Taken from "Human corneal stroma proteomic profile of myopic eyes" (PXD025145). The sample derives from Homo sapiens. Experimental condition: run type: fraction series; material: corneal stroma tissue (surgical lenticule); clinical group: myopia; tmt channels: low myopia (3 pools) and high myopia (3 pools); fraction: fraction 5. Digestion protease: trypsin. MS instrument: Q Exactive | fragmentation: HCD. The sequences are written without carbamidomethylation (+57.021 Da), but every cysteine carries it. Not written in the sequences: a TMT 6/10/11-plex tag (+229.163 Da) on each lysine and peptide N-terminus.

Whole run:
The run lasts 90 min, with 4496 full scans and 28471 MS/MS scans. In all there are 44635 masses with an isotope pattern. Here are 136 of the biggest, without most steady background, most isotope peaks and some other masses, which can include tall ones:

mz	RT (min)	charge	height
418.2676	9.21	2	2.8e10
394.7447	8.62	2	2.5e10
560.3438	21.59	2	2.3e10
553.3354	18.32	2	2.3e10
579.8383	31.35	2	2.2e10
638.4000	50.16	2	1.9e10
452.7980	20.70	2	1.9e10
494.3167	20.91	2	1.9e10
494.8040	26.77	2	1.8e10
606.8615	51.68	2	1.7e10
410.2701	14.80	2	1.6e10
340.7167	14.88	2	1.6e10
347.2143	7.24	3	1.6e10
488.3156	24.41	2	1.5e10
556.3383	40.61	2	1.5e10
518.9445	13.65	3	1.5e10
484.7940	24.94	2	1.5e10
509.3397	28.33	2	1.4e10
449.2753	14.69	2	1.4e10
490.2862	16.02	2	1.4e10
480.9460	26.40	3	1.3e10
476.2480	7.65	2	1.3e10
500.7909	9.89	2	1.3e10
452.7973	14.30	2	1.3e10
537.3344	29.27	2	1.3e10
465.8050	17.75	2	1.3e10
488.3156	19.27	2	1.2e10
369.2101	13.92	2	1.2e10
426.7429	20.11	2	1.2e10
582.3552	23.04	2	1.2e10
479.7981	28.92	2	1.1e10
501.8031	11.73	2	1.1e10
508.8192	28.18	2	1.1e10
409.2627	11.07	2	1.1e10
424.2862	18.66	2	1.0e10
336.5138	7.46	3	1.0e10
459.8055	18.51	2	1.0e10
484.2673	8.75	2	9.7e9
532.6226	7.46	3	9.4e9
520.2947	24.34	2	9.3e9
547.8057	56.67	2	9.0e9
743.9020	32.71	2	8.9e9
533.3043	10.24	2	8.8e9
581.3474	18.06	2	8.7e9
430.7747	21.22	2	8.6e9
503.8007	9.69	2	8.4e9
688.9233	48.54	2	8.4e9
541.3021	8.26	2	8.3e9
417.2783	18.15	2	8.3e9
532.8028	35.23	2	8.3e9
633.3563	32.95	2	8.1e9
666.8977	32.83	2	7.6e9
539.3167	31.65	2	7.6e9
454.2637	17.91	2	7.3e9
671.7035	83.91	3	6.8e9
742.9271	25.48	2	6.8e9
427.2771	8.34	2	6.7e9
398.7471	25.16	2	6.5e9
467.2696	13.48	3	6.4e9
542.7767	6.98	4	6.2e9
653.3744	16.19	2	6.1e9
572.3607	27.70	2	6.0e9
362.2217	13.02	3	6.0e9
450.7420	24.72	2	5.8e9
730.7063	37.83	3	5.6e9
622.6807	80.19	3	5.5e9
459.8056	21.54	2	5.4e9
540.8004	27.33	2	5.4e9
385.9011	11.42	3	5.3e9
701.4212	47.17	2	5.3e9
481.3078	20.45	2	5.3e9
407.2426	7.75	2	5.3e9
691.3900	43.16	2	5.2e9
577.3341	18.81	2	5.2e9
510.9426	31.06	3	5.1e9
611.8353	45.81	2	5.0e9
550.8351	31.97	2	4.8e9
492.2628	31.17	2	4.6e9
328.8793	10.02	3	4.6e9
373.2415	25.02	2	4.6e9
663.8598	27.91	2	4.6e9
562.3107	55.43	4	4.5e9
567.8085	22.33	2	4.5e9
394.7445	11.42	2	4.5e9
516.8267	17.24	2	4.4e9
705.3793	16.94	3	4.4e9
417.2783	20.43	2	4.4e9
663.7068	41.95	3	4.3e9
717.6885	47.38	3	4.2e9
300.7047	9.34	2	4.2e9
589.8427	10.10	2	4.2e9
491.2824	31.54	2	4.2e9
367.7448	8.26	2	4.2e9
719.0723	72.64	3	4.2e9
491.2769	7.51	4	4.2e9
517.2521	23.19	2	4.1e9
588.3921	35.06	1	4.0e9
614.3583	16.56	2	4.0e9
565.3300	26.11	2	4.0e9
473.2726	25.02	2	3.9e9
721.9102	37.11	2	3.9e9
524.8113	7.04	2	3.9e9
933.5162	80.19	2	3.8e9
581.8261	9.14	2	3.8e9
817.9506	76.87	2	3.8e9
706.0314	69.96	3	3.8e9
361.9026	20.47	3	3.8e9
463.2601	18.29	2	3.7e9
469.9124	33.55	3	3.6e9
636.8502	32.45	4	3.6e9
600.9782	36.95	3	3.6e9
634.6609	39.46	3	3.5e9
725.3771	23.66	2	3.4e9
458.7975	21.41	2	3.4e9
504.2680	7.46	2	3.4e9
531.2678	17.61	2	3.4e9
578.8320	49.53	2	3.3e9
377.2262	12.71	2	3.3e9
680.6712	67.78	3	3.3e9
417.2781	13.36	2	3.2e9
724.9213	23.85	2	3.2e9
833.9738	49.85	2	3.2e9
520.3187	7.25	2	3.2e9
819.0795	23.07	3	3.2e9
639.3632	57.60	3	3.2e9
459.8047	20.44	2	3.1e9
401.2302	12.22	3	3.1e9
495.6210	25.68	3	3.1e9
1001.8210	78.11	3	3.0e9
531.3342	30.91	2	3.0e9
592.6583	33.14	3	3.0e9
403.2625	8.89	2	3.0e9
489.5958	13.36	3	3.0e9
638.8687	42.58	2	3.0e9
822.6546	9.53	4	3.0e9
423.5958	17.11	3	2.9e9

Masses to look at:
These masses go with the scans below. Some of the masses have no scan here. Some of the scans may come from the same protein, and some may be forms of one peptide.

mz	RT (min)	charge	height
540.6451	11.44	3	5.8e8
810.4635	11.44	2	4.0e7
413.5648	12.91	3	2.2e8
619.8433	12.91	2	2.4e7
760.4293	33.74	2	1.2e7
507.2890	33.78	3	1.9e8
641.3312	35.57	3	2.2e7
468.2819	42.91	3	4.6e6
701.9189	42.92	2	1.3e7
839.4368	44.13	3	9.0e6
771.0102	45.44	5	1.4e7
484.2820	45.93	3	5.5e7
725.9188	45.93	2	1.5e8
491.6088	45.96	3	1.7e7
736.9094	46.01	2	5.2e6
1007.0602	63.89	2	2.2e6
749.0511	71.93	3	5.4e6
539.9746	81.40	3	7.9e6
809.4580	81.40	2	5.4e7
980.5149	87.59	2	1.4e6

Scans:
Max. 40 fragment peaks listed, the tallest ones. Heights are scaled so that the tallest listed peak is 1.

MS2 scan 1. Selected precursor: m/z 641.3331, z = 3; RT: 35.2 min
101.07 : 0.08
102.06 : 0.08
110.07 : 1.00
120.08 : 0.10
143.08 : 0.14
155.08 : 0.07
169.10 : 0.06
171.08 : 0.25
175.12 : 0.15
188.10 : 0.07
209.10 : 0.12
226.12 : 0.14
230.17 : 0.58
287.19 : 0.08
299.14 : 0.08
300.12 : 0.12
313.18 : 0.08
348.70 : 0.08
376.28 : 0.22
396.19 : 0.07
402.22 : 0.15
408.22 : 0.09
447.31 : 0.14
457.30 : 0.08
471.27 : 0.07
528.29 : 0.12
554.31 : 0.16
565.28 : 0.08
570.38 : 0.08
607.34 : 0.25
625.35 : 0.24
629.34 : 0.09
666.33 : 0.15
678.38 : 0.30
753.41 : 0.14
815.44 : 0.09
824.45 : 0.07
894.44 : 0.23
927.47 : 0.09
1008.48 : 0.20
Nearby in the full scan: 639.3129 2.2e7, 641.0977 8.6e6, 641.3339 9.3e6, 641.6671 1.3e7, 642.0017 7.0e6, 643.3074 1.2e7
Ions assigned:
y1 376.28
y2 447.31
y3 607.34
y4 678.38
y5 815.44
y5^2 408.22
b1 287.19
b2 402.22
b3 565.28
b4 666.33
b6 894.44
b7 1008.48
int. HA 209.10
immonium H 110.07
whole tag 230.17
Best match: GDYTLN(+0.98)NVHACAK [fairly confident, 95%]
From: Complement component C8 beta chain (C8B, P07358)

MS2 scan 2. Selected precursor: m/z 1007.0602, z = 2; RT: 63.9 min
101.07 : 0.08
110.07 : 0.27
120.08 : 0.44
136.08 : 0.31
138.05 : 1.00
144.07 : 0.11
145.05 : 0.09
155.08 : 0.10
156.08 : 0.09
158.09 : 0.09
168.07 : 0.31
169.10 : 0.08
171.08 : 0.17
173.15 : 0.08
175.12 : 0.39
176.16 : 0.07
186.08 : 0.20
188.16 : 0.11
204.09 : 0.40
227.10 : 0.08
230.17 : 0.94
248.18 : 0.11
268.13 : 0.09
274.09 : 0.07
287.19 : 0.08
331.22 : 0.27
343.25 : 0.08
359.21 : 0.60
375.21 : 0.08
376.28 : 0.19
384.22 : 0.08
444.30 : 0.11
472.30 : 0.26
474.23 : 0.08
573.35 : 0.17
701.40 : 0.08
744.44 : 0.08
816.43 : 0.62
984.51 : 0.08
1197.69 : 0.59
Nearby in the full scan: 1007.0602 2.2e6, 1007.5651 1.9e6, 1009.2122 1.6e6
Ions assigned:
y1 175.12
y7 744.44
y12 1197.69
b1 359.21
b2 472.30
b3 573.35
b4 701.40
b5 816.43
b7 984.51
y1-17 158.09
a1 331.22
a2 444.30
immonium Q 101.07
whole tag 230.17
Best match: ELTQDPAVSVALGQTVR [confident, 99%]
From: Immunoglobulin lambda variable 3-19 (IGLV3-19, P01714)

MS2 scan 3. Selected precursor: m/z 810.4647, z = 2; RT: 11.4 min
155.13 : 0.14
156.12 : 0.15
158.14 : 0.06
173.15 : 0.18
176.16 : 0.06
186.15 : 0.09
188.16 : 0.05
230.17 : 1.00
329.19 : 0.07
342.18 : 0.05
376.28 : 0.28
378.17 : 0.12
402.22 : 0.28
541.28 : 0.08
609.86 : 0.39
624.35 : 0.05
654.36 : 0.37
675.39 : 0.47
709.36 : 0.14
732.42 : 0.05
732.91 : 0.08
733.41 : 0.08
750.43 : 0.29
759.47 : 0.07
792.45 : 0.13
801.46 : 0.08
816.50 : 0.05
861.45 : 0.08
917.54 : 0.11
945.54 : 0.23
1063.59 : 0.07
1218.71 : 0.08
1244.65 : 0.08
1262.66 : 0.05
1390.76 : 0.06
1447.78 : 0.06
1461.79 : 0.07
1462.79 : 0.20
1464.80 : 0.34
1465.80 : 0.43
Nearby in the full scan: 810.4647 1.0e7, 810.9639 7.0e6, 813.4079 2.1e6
Ions assigned:
y1 376.28
y6 861.45
y7 1218.71
y7^2 609.86
b2 402.22
b3 759.47
b4 816.50
b8 1244.65
precursor-18^2 801.46
whole tag 230.17
Best match: GDKGNQGEK [fairly confident, 90%]
From: Collagen alpha-1(XXI) chain (COL21A1, Q96P44)

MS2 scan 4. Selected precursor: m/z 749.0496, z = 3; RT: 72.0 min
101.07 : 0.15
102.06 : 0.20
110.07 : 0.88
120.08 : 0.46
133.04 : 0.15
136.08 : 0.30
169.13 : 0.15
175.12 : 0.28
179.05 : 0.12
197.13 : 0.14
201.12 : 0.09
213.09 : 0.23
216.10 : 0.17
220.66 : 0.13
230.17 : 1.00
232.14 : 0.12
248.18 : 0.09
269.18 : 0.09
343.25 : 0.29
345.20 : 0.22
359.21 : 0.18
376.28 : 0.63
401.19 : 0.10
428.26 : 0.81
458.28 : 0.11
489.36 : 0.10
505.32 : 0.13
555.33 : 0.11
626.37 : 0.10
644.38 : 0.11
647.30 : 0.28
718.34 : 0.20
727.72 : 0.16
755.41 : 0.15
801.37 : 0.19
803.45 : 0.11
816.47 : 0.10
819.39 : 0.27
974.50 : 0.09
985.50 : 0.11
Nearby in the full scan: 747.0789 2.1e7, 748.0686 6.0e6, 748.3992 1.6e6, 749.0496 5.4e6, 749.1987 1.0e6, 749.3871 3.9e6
Ions assigned:
y1 175.12
y2 232.14
y4 428.26
y9 985.50
b4 647.30
b5 718.34
b6 819.39
b6-18 801.37
immonium Q 101.07
immonium C(cam) 133.04
whole tag 230.17
Best match: ACADATLSQITNNIDPVGR [fairly confident, 85%]
From: Guanine nucleotide-binding protein G(I)/G(S)/G(T) subunit beta-1 (GNB1, P62873)

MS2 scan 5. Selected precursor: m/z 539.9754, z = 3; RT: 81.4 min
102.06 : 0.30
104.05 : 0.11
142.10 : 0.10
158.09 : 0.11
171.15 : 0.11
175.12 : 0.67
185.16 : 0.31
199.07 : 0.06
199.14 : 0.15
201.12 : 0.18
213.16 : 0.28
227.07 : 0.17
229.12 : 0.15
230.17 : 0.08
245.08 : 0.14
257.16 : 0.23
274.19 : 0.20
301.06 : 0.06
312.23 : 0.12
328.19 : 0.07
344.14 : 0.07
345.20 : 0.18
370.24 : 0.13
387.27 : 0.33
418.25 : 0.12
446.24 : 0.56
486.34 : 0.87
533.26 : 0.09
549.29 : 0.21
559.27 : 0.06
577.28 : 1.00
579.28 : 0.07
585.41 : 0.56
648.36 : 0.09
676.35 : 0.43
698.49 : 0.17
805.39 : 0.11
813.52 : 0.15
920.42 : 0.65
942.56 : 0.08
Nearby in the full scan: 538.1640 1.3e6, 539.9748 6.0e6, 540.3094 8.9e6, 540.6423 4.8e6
Ions assigned:
y1 175.12
y2 274.19
y3 387.27
y4 486.34
y5 585.41
y6 698.49
y7 813.52
y8 942.56
b1 345.20
b2 446.24
b3 577.28
b4 676.35
b5 805.39
b6 920.42
y1-17 158.09
y2-17 257.16
y3-17 370.24
b3-18 559.27
a2 418.25
a3 549.29
a4 648.36
int. VV-28 171.15
int. LV-28 185.16
int. VV 199.14
int. VE-28 201.12
int. LV 213.16
int. ED-18 227.07
int. VE 229.12
int. ED 245.08
int. LVV 312.23
int. DLV 328.19
int. VED 344.14
immonium E 102.06
immonium M 104.05
whole tag 230.17
Best match: DTMVEDLVVLVR [confident, 99%]
From: Complement component C8 beta chain (C8B, P07358)

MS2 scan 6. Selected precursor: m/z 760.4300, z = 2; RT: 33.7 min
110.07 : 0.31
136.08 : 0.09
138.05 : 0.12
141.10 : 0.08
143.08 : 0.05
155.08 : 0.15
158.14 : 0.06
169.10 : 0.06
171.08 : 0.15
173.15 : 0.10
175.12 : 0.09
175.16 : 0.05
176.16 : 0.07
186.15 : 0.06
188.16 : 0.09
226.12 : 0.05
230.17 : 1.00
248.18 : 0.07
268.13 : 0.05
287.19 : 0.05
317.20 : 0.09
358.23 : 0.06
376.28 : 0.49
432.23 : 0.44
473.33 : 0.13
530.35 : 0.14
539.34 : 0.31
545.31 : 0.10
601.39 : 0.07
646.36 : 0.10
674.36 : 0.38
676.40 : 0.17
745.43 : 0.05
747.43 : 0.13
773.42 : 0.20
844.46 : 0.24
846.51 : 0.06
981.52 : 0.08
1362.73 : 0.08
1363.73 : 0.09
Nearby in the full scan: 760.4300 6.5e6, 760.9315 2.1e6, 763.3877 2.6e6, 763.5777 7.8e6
Ions assigned:
y1 376.28
y2 539.34
y3 676.40
y4 747.43
y5 846.51
b1 317.20
b2 432.23
b3 545.31
b4 674.36
b5 773.42
b6 844.46
b7 981.52
a4 646.36
a5 745.43
immonium H 110.07
immonium Y 136.08
whole tag 230.17
Best match: SDLEVAHYK [confident, 99%]
From: Complement component C8 beta chain (C8B, P07358)

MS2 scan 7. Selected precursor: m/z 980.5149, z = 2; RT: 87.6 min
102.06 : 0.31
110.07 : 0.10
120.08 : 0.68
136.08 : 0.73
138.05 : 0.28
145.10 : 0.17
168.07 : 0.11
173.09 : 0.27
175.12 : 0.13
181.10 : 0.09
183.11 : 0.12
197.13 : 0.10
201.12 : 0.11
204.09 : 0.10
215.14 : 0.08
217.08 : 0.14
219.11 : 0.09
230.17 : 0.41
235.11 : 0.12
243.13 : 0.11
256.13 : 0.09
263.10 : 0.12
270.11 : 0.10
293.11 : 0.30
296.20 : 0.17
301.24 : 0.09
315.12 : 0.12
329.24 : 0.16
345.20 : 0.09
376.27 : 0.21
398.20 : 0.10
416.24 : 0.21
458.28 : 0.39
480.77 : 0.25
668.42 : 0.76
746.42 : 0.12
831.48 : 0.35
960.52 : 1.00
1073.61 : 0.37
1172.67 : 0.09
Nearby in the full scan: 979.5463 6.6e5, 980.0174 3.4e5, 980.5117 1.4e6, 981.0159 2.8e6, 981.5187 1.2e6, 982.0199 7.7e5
Ions assigned:
b1 329.24
b2 458.28
b4 668.42
b5 831.48
b6 960.52
b7 1073.61
b8 1172.67
y2-18 235.11
a1 301.24
int. TA-28 145.10
int. TA 173.09
int. VT-18 183.11
int. VT 201.12
int. EL-28 215.14
int. TD 217.08
int. FA 219.11
int. EL 243.13
int. DF 263.10
int. YE 293.11
immonium E 102.06
immonium F 120.08
immonium Y 136.08
whole tag 230.17
Best match: VEPLYELVTATDFAY [confident, 99%]
From: Complement component C8 beta chain (C8B, P07358)

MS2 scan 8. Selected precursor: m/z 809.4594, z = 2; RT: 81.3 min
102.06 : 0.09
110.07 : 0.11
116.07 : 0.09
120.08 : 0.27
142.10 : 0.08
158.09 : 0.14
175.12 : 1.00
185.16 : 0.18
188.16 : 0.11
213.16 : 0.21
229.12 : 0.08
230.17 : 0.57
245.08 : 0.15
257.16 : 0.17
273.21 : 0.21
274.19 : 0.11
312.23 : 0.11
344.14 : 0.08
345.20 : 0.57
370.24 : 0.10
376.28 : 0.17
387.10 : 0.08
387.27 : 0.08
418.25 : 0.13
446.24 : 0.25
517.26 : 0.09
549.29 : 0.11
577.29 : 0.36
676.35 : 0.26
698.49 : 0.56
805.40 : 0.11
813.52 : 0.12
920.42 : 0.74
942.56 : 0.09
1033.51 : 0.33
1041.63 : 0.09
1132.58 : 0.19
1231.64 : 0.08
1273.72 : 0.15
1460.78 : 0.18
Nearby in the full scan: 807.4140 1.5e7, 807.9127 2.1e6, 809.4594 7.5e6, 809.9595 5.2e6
Same neutral mass as scan 5, at another charge and at about the same time. Shared peaks include scan 5's b5, b6, y1, y2, y3, y6, y7 and y8.
Ions assigned:
y1 175.12
y2 274.19
y3 387.27
y6 698.49
y7 813.52
y8 942.56
y9 1041.63
y11 1273.72
b1 345.20
b2 446.24
b3 577.29
b4 676.35
b5 805.40
b6 920.42
b7 1033.51
b8 1132.58
b9 1231.64
y1-17 158.09
y2-17 257.16
y3-17 370.24
a2 418.25
a3 549.29
int. LV-28 185.16
int. LV 213.16
int. VE 229.12
int. ED 245.08
int. LVV 312.23
int. VED 344.14
immonium E 102.06
whole tag 230.17
Best match: DTMVEDLVVLVR [confident, 99%]
From: Complement component C8 beta chain (C8B, P07358)

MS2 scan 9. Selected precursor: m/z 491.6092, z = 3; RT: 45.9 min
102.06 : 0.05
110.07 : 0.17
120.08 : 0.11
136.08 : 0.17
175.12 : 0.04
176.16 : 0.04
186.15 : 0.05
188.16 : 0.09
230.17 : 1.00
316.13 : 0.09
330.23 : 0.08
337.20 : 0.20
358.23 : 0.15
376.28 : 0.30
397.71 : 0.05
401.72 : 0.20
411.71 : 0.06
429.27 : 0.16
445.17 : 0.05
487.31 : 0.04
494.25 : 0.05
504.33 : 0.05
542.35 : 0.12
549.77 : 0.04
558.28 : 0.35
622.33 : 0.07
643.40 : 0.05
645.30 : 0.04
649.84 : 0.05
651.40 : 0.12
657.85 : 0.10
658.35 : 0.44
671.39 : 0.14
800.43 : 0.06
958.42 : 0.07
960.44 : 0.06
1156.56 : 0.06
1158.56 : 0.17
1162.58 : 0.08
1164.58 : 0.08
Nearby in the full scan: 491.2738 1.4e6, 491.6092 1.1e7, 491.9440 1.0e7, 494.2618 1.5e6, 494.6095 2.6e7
Ions assigned:
y1 376.28
y2 504.33
y3 651.40
y4^2 401.72
b1 358.23
b2 429.27
b3 542.35
b4 671.39
y2-17 487.31
a1 330.23
a4 643.40
immonium E 102.06
immonium F 120.08
whole tag 230.17
Best match: QALEEFQK and a sodium ion in place of a proton (+21.982 Da), position not fixed by the fragments [fairly confident, 90%]
From: Complement component C8 beta chain (C8B, P07358)

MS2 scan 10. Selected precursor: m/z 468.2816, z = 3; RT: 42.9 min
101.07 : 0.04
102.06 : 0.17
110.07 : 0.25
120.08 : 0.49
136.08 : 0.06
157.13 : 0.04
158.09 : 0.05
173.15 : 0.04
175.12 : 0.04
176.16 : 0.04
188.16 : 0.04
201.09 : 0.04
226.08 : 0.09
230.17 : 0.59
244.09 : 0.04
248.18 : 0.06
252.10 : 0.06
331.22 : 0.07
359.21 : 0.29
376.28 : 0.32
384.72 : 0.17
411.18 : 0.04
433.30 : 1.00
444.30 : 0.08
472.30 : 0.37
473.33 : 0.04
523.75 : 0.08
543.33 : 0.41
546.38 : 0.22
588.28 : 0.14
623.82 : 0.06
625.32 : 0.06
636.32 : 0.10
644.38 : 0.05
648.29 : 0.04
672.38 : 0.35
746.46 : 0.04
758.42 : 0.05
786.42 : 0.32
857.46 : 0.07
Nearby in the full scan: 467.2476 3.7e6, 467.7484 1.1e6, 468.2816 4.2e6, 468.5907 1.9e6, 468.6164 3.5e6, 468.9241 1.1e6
Ions assigned:
y1 376.28
y2 433.30
y3 546.38
b1 359.21
b2 472.30
b3 543.33
b4 672.38
b5 786.42
b6 857.46
a1 331.22
a2 444.30
a4 644.38
a5 758.42
int. AE 201.09
int. EN-18 226.08
int. EN 244.09
immonium E 102.06
whole tag 230.17
Best match: EIAENALGK [confident, 99%]
From: Heterogeneous nuclear ribonucleoprotein H3 (HNRNPH3, P31942)

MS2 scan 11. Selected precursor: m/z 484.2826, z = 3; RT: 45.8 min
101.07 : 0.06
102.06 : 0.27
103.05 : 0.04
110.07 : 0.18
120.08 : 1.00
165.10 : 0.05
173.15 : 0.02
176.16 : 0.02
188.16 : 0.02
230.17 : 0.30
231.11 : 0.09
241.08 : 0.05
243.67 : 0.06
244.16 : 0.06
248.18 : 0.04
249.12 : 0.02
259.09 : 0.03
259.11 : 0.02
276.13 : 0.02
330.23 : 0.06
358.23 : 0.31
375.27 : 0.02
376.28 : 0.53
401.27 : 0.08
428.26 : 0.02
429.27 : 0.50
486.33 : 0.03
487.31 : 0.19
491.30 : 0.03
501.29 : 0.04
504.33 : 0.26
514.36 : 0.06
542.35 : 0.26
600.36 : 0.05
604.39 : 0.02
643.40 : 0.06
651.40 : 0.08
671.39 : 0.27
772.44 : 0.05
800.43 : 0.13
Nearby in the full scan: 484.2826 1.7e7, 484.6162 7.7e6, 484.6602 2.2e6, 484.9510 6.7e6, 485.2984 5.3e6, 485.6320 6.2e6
Compared with scan 9, this peptide measures about 21.98 Da lighter. The peaks in common include scan 9's b1, b2, b3, b4, y1, y2 and y3.
Ions assigned:
y1 376.28
y2 504.33
y3 651.40
b1 358.23
b2 429.27
b3 542.35
b4 671.39
b5 800.43
y2-18 486.33
y2-17 487.31
y2-17^2 244.16
a1 330.23
a2 401.27
a3 514.36
a4 643.40
a5 772.44
int. EE-18 241.08
int. EE 259.09
int. FQ 276.13
immonium Q 101.07
immonium E 102.06
immonium F 120.08
whole tag 230.17
Best match: QALEEFQK [confident, 99%]
From: Complement component C8 beta chain (C8B, P07358)

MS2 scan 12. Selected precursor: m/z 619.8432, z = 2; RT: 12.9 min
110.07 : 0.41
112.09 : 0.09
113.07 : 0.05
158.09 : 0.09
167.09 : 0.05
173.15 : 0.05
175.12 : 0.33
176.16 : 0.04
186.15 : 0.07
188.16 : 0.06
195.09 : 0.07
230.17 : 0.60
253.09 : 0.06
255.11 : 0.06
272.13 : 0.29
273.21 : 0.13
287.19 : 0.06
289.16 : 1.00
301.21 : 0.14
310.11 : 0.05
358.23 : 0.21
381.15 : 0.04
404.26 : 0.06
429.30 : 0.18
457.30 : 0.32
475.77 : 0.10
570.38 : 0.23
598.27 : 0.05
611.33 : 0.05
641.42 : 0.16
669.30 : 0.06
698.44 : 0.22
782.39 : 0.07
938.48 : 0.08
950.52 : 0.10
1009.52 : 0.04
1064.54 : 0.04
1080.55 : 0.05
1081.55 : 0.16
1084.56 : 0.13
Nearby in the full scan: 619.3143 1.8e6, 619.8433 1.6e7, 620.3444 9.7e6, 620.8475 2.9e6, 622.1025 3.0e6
Ions assigned:
y1 175.12
y2 289.16
y5 598.27
y6 669.30
y7 782.39
y9 938.48
b1 301.21
b2 358.23
b3 457.30
b4 570.38
b5 641.42
b6 698.44
b8 950.52
b8^2 475.77
y1-17 158.09
y2-17 272.13
a1 273.21
a3 429.30
precursor-17^2 611.33
int. GH-28 167.09
int. GH 195.09
int. HD 253.09
int. GHD 310.11
int. AGHD 381.15
immonium H 110.07
immonium R-17 112.09
whole tag 230.17
Best match: AGVLAGHDNR [confident, 99%]
From: Guanine nucleotide-binding protein G(I)/G(S)/G(T) subunit beta-1 (GNB1, P62873) (or a close relative)

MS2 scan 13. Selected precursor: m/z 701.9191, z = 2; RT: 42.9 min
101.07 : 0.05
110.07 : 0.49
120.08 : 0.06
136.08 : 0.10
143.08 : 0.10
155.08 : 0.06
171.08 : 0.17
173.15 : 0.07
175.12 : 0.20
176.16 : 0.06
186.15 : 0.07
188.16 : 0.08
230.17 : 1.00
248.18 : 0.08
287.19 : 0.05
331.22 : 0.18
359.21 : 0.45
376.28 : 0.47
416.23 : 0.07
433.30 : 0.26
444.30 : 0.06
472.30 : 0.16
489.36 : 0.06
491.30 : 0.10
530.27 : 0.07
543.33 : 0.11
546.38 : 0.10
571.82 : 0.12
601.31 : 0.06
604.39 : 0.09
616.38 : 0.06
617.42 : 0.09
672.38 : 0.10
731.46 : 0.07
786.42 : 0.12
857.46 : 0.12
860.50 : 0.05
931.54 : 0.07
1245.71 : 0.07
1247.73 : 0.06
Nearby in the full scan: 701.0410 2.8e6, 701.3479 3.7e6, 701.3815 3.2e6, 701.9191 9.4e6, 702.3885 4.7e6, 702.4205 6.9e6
The same neutral mass as scan 10, in a different charge state and at about the same time. Shared peaks include that scan's b2, b3, b4, b5, b6, y1, y2 and y3.
Ions assigned:
y1 376.28
y2 433.30
y3 546.38
y4 617.42
y5 731.46
y6 860.50
y7 931.54
b1 359.21
b2 472.30
b3 543.33
b4 672.38
b5 786.42
b6 857.46
a1 331.22
a2 444.30
whole tag 230.17
Best match: EIAENALGK [confident, 99%]
From: Heterogeneous nuclear ribonucleoprotein H3 (HNRNPH3, P31942)

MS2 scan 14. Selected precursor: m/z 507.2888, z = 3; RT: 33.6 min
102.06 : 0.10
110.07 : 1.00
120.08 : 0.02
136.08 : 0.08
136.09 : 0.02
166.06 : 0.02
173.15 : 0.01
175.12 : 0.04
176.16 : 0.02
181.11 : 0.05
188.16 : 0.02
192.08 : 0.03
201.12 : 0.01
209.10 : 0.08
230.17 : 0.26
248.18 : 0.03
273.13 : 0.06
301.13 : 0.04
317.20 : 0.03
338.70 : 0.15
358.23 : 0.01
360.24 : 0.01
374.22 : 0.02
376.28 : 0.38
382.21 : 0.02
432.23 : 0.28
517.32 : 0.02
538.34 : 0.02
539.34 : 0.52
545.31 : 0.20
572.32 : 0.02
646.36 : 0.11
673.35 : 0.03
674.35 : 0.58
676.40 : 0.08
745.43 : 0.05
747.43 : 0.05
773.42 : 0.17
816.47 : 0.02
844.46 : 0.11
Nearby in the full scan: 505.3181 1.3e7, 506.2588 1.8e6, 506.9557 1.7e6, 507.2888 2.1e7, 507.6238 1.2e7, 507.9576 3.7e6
The same neutral mass as scan 6, in a different charge state and at about the same time. The peaks in common include that scan's b3, b4, b5, b6, y1, y2, y3 and y4.
Ions assigned:
y1 376.28
y2 539.34
y3 676.40
y3^2 338.70
y4 747.43
y4^2 374.22
b1 317.20
b2 432.23
b3 545.31
b4 674.35
b5 773.42
b6 844.46
a3 517.32
a4 646.36
a5 745.43
a6 816.47
int. AH-28 181.11
int. AH 209.10
int. HY-28 273.13
int. HY 301.13
immonium E 102.06
immonium H 110.07
immonium Y 136.08
whole tag 230.17
Best match: SDLEVAHYK [confident, 99%]
From: Complement component C8 beta chain (C8B, P07358)

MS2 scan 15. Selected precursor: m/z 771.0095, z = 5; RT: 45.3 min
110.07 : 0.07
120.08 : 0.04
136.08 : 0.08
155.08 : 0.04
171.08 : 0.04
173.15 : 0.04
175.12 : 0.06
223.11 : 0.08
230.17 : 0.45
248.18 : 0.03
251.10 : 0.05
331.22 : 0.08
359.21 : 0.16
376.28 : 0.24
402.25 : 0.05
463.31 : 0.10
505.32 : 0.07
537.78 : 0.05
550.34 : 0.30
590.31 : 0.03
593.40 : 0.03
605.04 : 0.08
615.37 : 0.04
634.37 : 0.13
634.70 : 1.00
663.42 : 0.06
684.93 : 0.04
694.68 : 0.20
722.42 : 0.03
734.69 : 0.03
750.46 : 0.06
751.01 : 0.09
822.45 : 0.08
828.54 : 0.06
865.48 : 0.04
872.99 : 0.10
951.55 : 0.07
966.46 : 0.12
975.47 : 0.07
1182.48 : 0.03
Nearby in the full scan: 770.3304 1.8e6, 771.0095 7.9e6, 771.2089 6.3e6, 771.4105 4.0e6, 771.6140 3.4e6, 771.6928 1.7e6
Ions assigned: none made
Best match: not identified

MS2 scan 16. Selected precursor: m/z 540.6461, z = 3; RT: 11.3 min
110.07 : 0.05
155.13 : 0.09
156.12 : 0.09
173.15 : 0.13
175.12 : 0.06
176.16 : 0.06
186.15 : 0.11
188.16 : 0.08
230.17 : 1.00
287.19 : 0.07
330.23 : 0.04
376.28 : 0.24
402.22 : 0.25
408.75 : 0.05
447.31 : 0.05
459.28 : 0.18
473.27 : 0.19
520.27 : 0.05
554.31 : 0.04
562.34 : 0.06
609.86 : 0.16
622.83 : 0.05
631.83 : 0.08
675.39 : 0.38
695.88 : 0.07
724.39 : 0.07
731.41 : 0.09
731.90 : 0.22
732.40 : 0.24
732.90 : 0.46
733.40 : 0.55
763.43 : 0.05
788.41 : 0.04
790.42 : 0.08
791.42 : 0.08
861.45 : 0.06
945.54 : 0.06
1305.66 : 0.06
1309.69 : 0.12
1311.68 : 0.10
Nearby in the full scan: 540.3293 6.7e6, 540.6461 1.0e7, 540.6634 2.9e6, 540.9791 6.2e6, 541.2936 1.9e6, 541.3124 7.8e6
Same neutral mass as scan 3, in a different charge state and at about the same time. The peaks in common include scan 3's b2, y1 and y7^2.
Ions assigned:
y1 376.28
y3 562.34
y7^2 609.86
b1 287.19
b2 402.22
b4^2 408.75
b8^2 622.83
whole tag 230.17
Best match: GDKGNQGEK [fairly confident, 90%]
From: Collagen alpha-1(XXI) chain (COL21A1, Q96P44)

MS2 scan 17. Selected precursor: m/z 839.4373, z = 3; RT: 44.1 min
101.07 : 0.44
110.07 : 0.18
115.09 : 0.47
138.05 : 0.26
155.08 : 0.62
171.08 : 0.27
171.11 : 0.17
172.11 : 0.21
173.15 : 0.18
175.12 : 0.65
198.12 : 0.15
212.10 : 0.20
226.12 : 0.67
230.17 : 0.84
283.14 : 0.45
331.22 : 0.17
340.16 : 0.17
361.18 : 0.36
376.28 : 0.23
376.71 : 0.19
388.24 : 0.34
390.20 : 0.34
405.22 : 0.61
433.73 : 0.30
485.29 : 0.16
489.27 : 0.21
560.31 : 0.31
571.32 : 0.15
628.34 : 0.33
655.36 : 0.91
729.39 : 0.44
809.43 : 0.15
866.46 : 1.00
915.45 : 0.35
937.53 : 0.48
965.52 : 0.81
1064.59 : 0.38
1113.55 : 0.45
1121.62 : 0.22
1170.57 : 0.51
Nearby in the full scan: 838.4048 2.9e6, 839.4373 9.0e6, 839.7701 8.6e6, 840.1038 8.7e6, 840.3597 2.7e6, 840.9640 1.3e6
Ions assigned:
y1 175.12
y3 361.18
y5 571.32
y6 628.34
y7 729.39
y9 915.45
y11 1113.55
y12 1170.57
b1 331.22
b2 388.24
b3 485.29
b5 655.36
b7 809.43
b8 866.46
b9 965.52
b10 1064.59
b11 1121.62
a9 937.53
int. GP 155.08
int. P(+15.99)G 171.08
int. IG 171.11
int. PQ-28 198.12
int. GPG 212.10
int. PQ 226.12
int. GPQ 283.14
int. GPQG 340.16
immonium Q 101.07
whole tag 230.17
Best match: TGPP(+15.99)GPGGVVGPQGPTGETGPIGER [leaning, 70%]
From: Collagen alpha-1(XI) chain (COL11A1, P12107), if the peptide is right

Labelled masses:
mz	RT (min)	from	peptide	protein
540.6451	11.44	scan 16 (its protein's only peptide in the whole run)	GDKGNQGEK	COL21A1 (rests on one peptide)
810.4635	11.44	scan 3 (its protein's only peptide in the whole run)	GDKGNQGEK	COL21A1 (rests on one peptide)
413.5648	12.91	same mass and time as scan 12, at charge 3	AGVLAGHDNR	GNB1 (or a close relative)
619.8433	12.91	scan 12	AGVLAGHDNR	GNB1 (or a close relative)
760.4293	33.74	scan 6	SDLEVAHYK	C8B
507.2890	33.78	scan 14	SDLEVAHYK	C8B
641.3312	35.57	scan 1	GDYTLN(+0.98)NVHACAK	C8B
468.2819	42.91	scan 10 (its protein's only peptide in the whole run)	EIAENALGK	HNRNPH3 (rests on one peptide)
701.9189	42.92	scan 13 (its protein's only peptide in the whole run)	EIAENALGK	HNRNPH3 (rests on one peptide)
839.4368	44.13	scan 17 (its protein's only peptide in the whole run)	TGPP(+15.99)GPGGVVGPQGPTGETGPIGER (uncertain)	COL11A1, if the peptide is right (rests on one peptide)
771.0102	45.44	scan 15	unlabelled	-
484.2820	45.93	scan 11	QALEEFQK	C8B
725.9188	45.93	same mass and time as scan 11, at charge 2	QALEEFQK	C8B
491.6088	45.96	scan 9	QALEEFQK + a sodium ion in place of a proton (+21.982 Da) (site open)	C8B
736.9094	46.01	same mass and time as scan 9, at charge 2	QALEEFQK plus a sodium ion in place of a proton (+21.982 Da), site not determined	C8B
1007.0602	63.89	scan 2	ELTQDPAVSVALGQTVR	IGLV3-19
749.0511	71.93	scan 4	ACADATLSQITNNIDPVGR	GNB1
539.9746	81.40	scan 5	DTMVEDLVVLVR	C8B
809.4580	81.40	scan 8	DTMVEDLVVLVR	C8B
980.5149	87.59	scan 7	VEPLYELVTATDFAY	C8B

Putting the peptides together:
- Scans 1, 5, 6, 7, 8, 9, 11 and 14: 5 peptides of Complement component C8 beta chain (C8B, P07358). These scans cover residues 297-305, 368-380, 417-428, 467-481 and 491-498 of its 591 residues.
- Scans 4 and 12: 2 peptides of Guanine nucleotide-binding protein G(I)/G(S)/G(T) subunit beta-1 (GNB1, P62873). These scans cover residues 24-42 and 305-314 of its 340 residues. 1 of the peptides could also come from a close relative.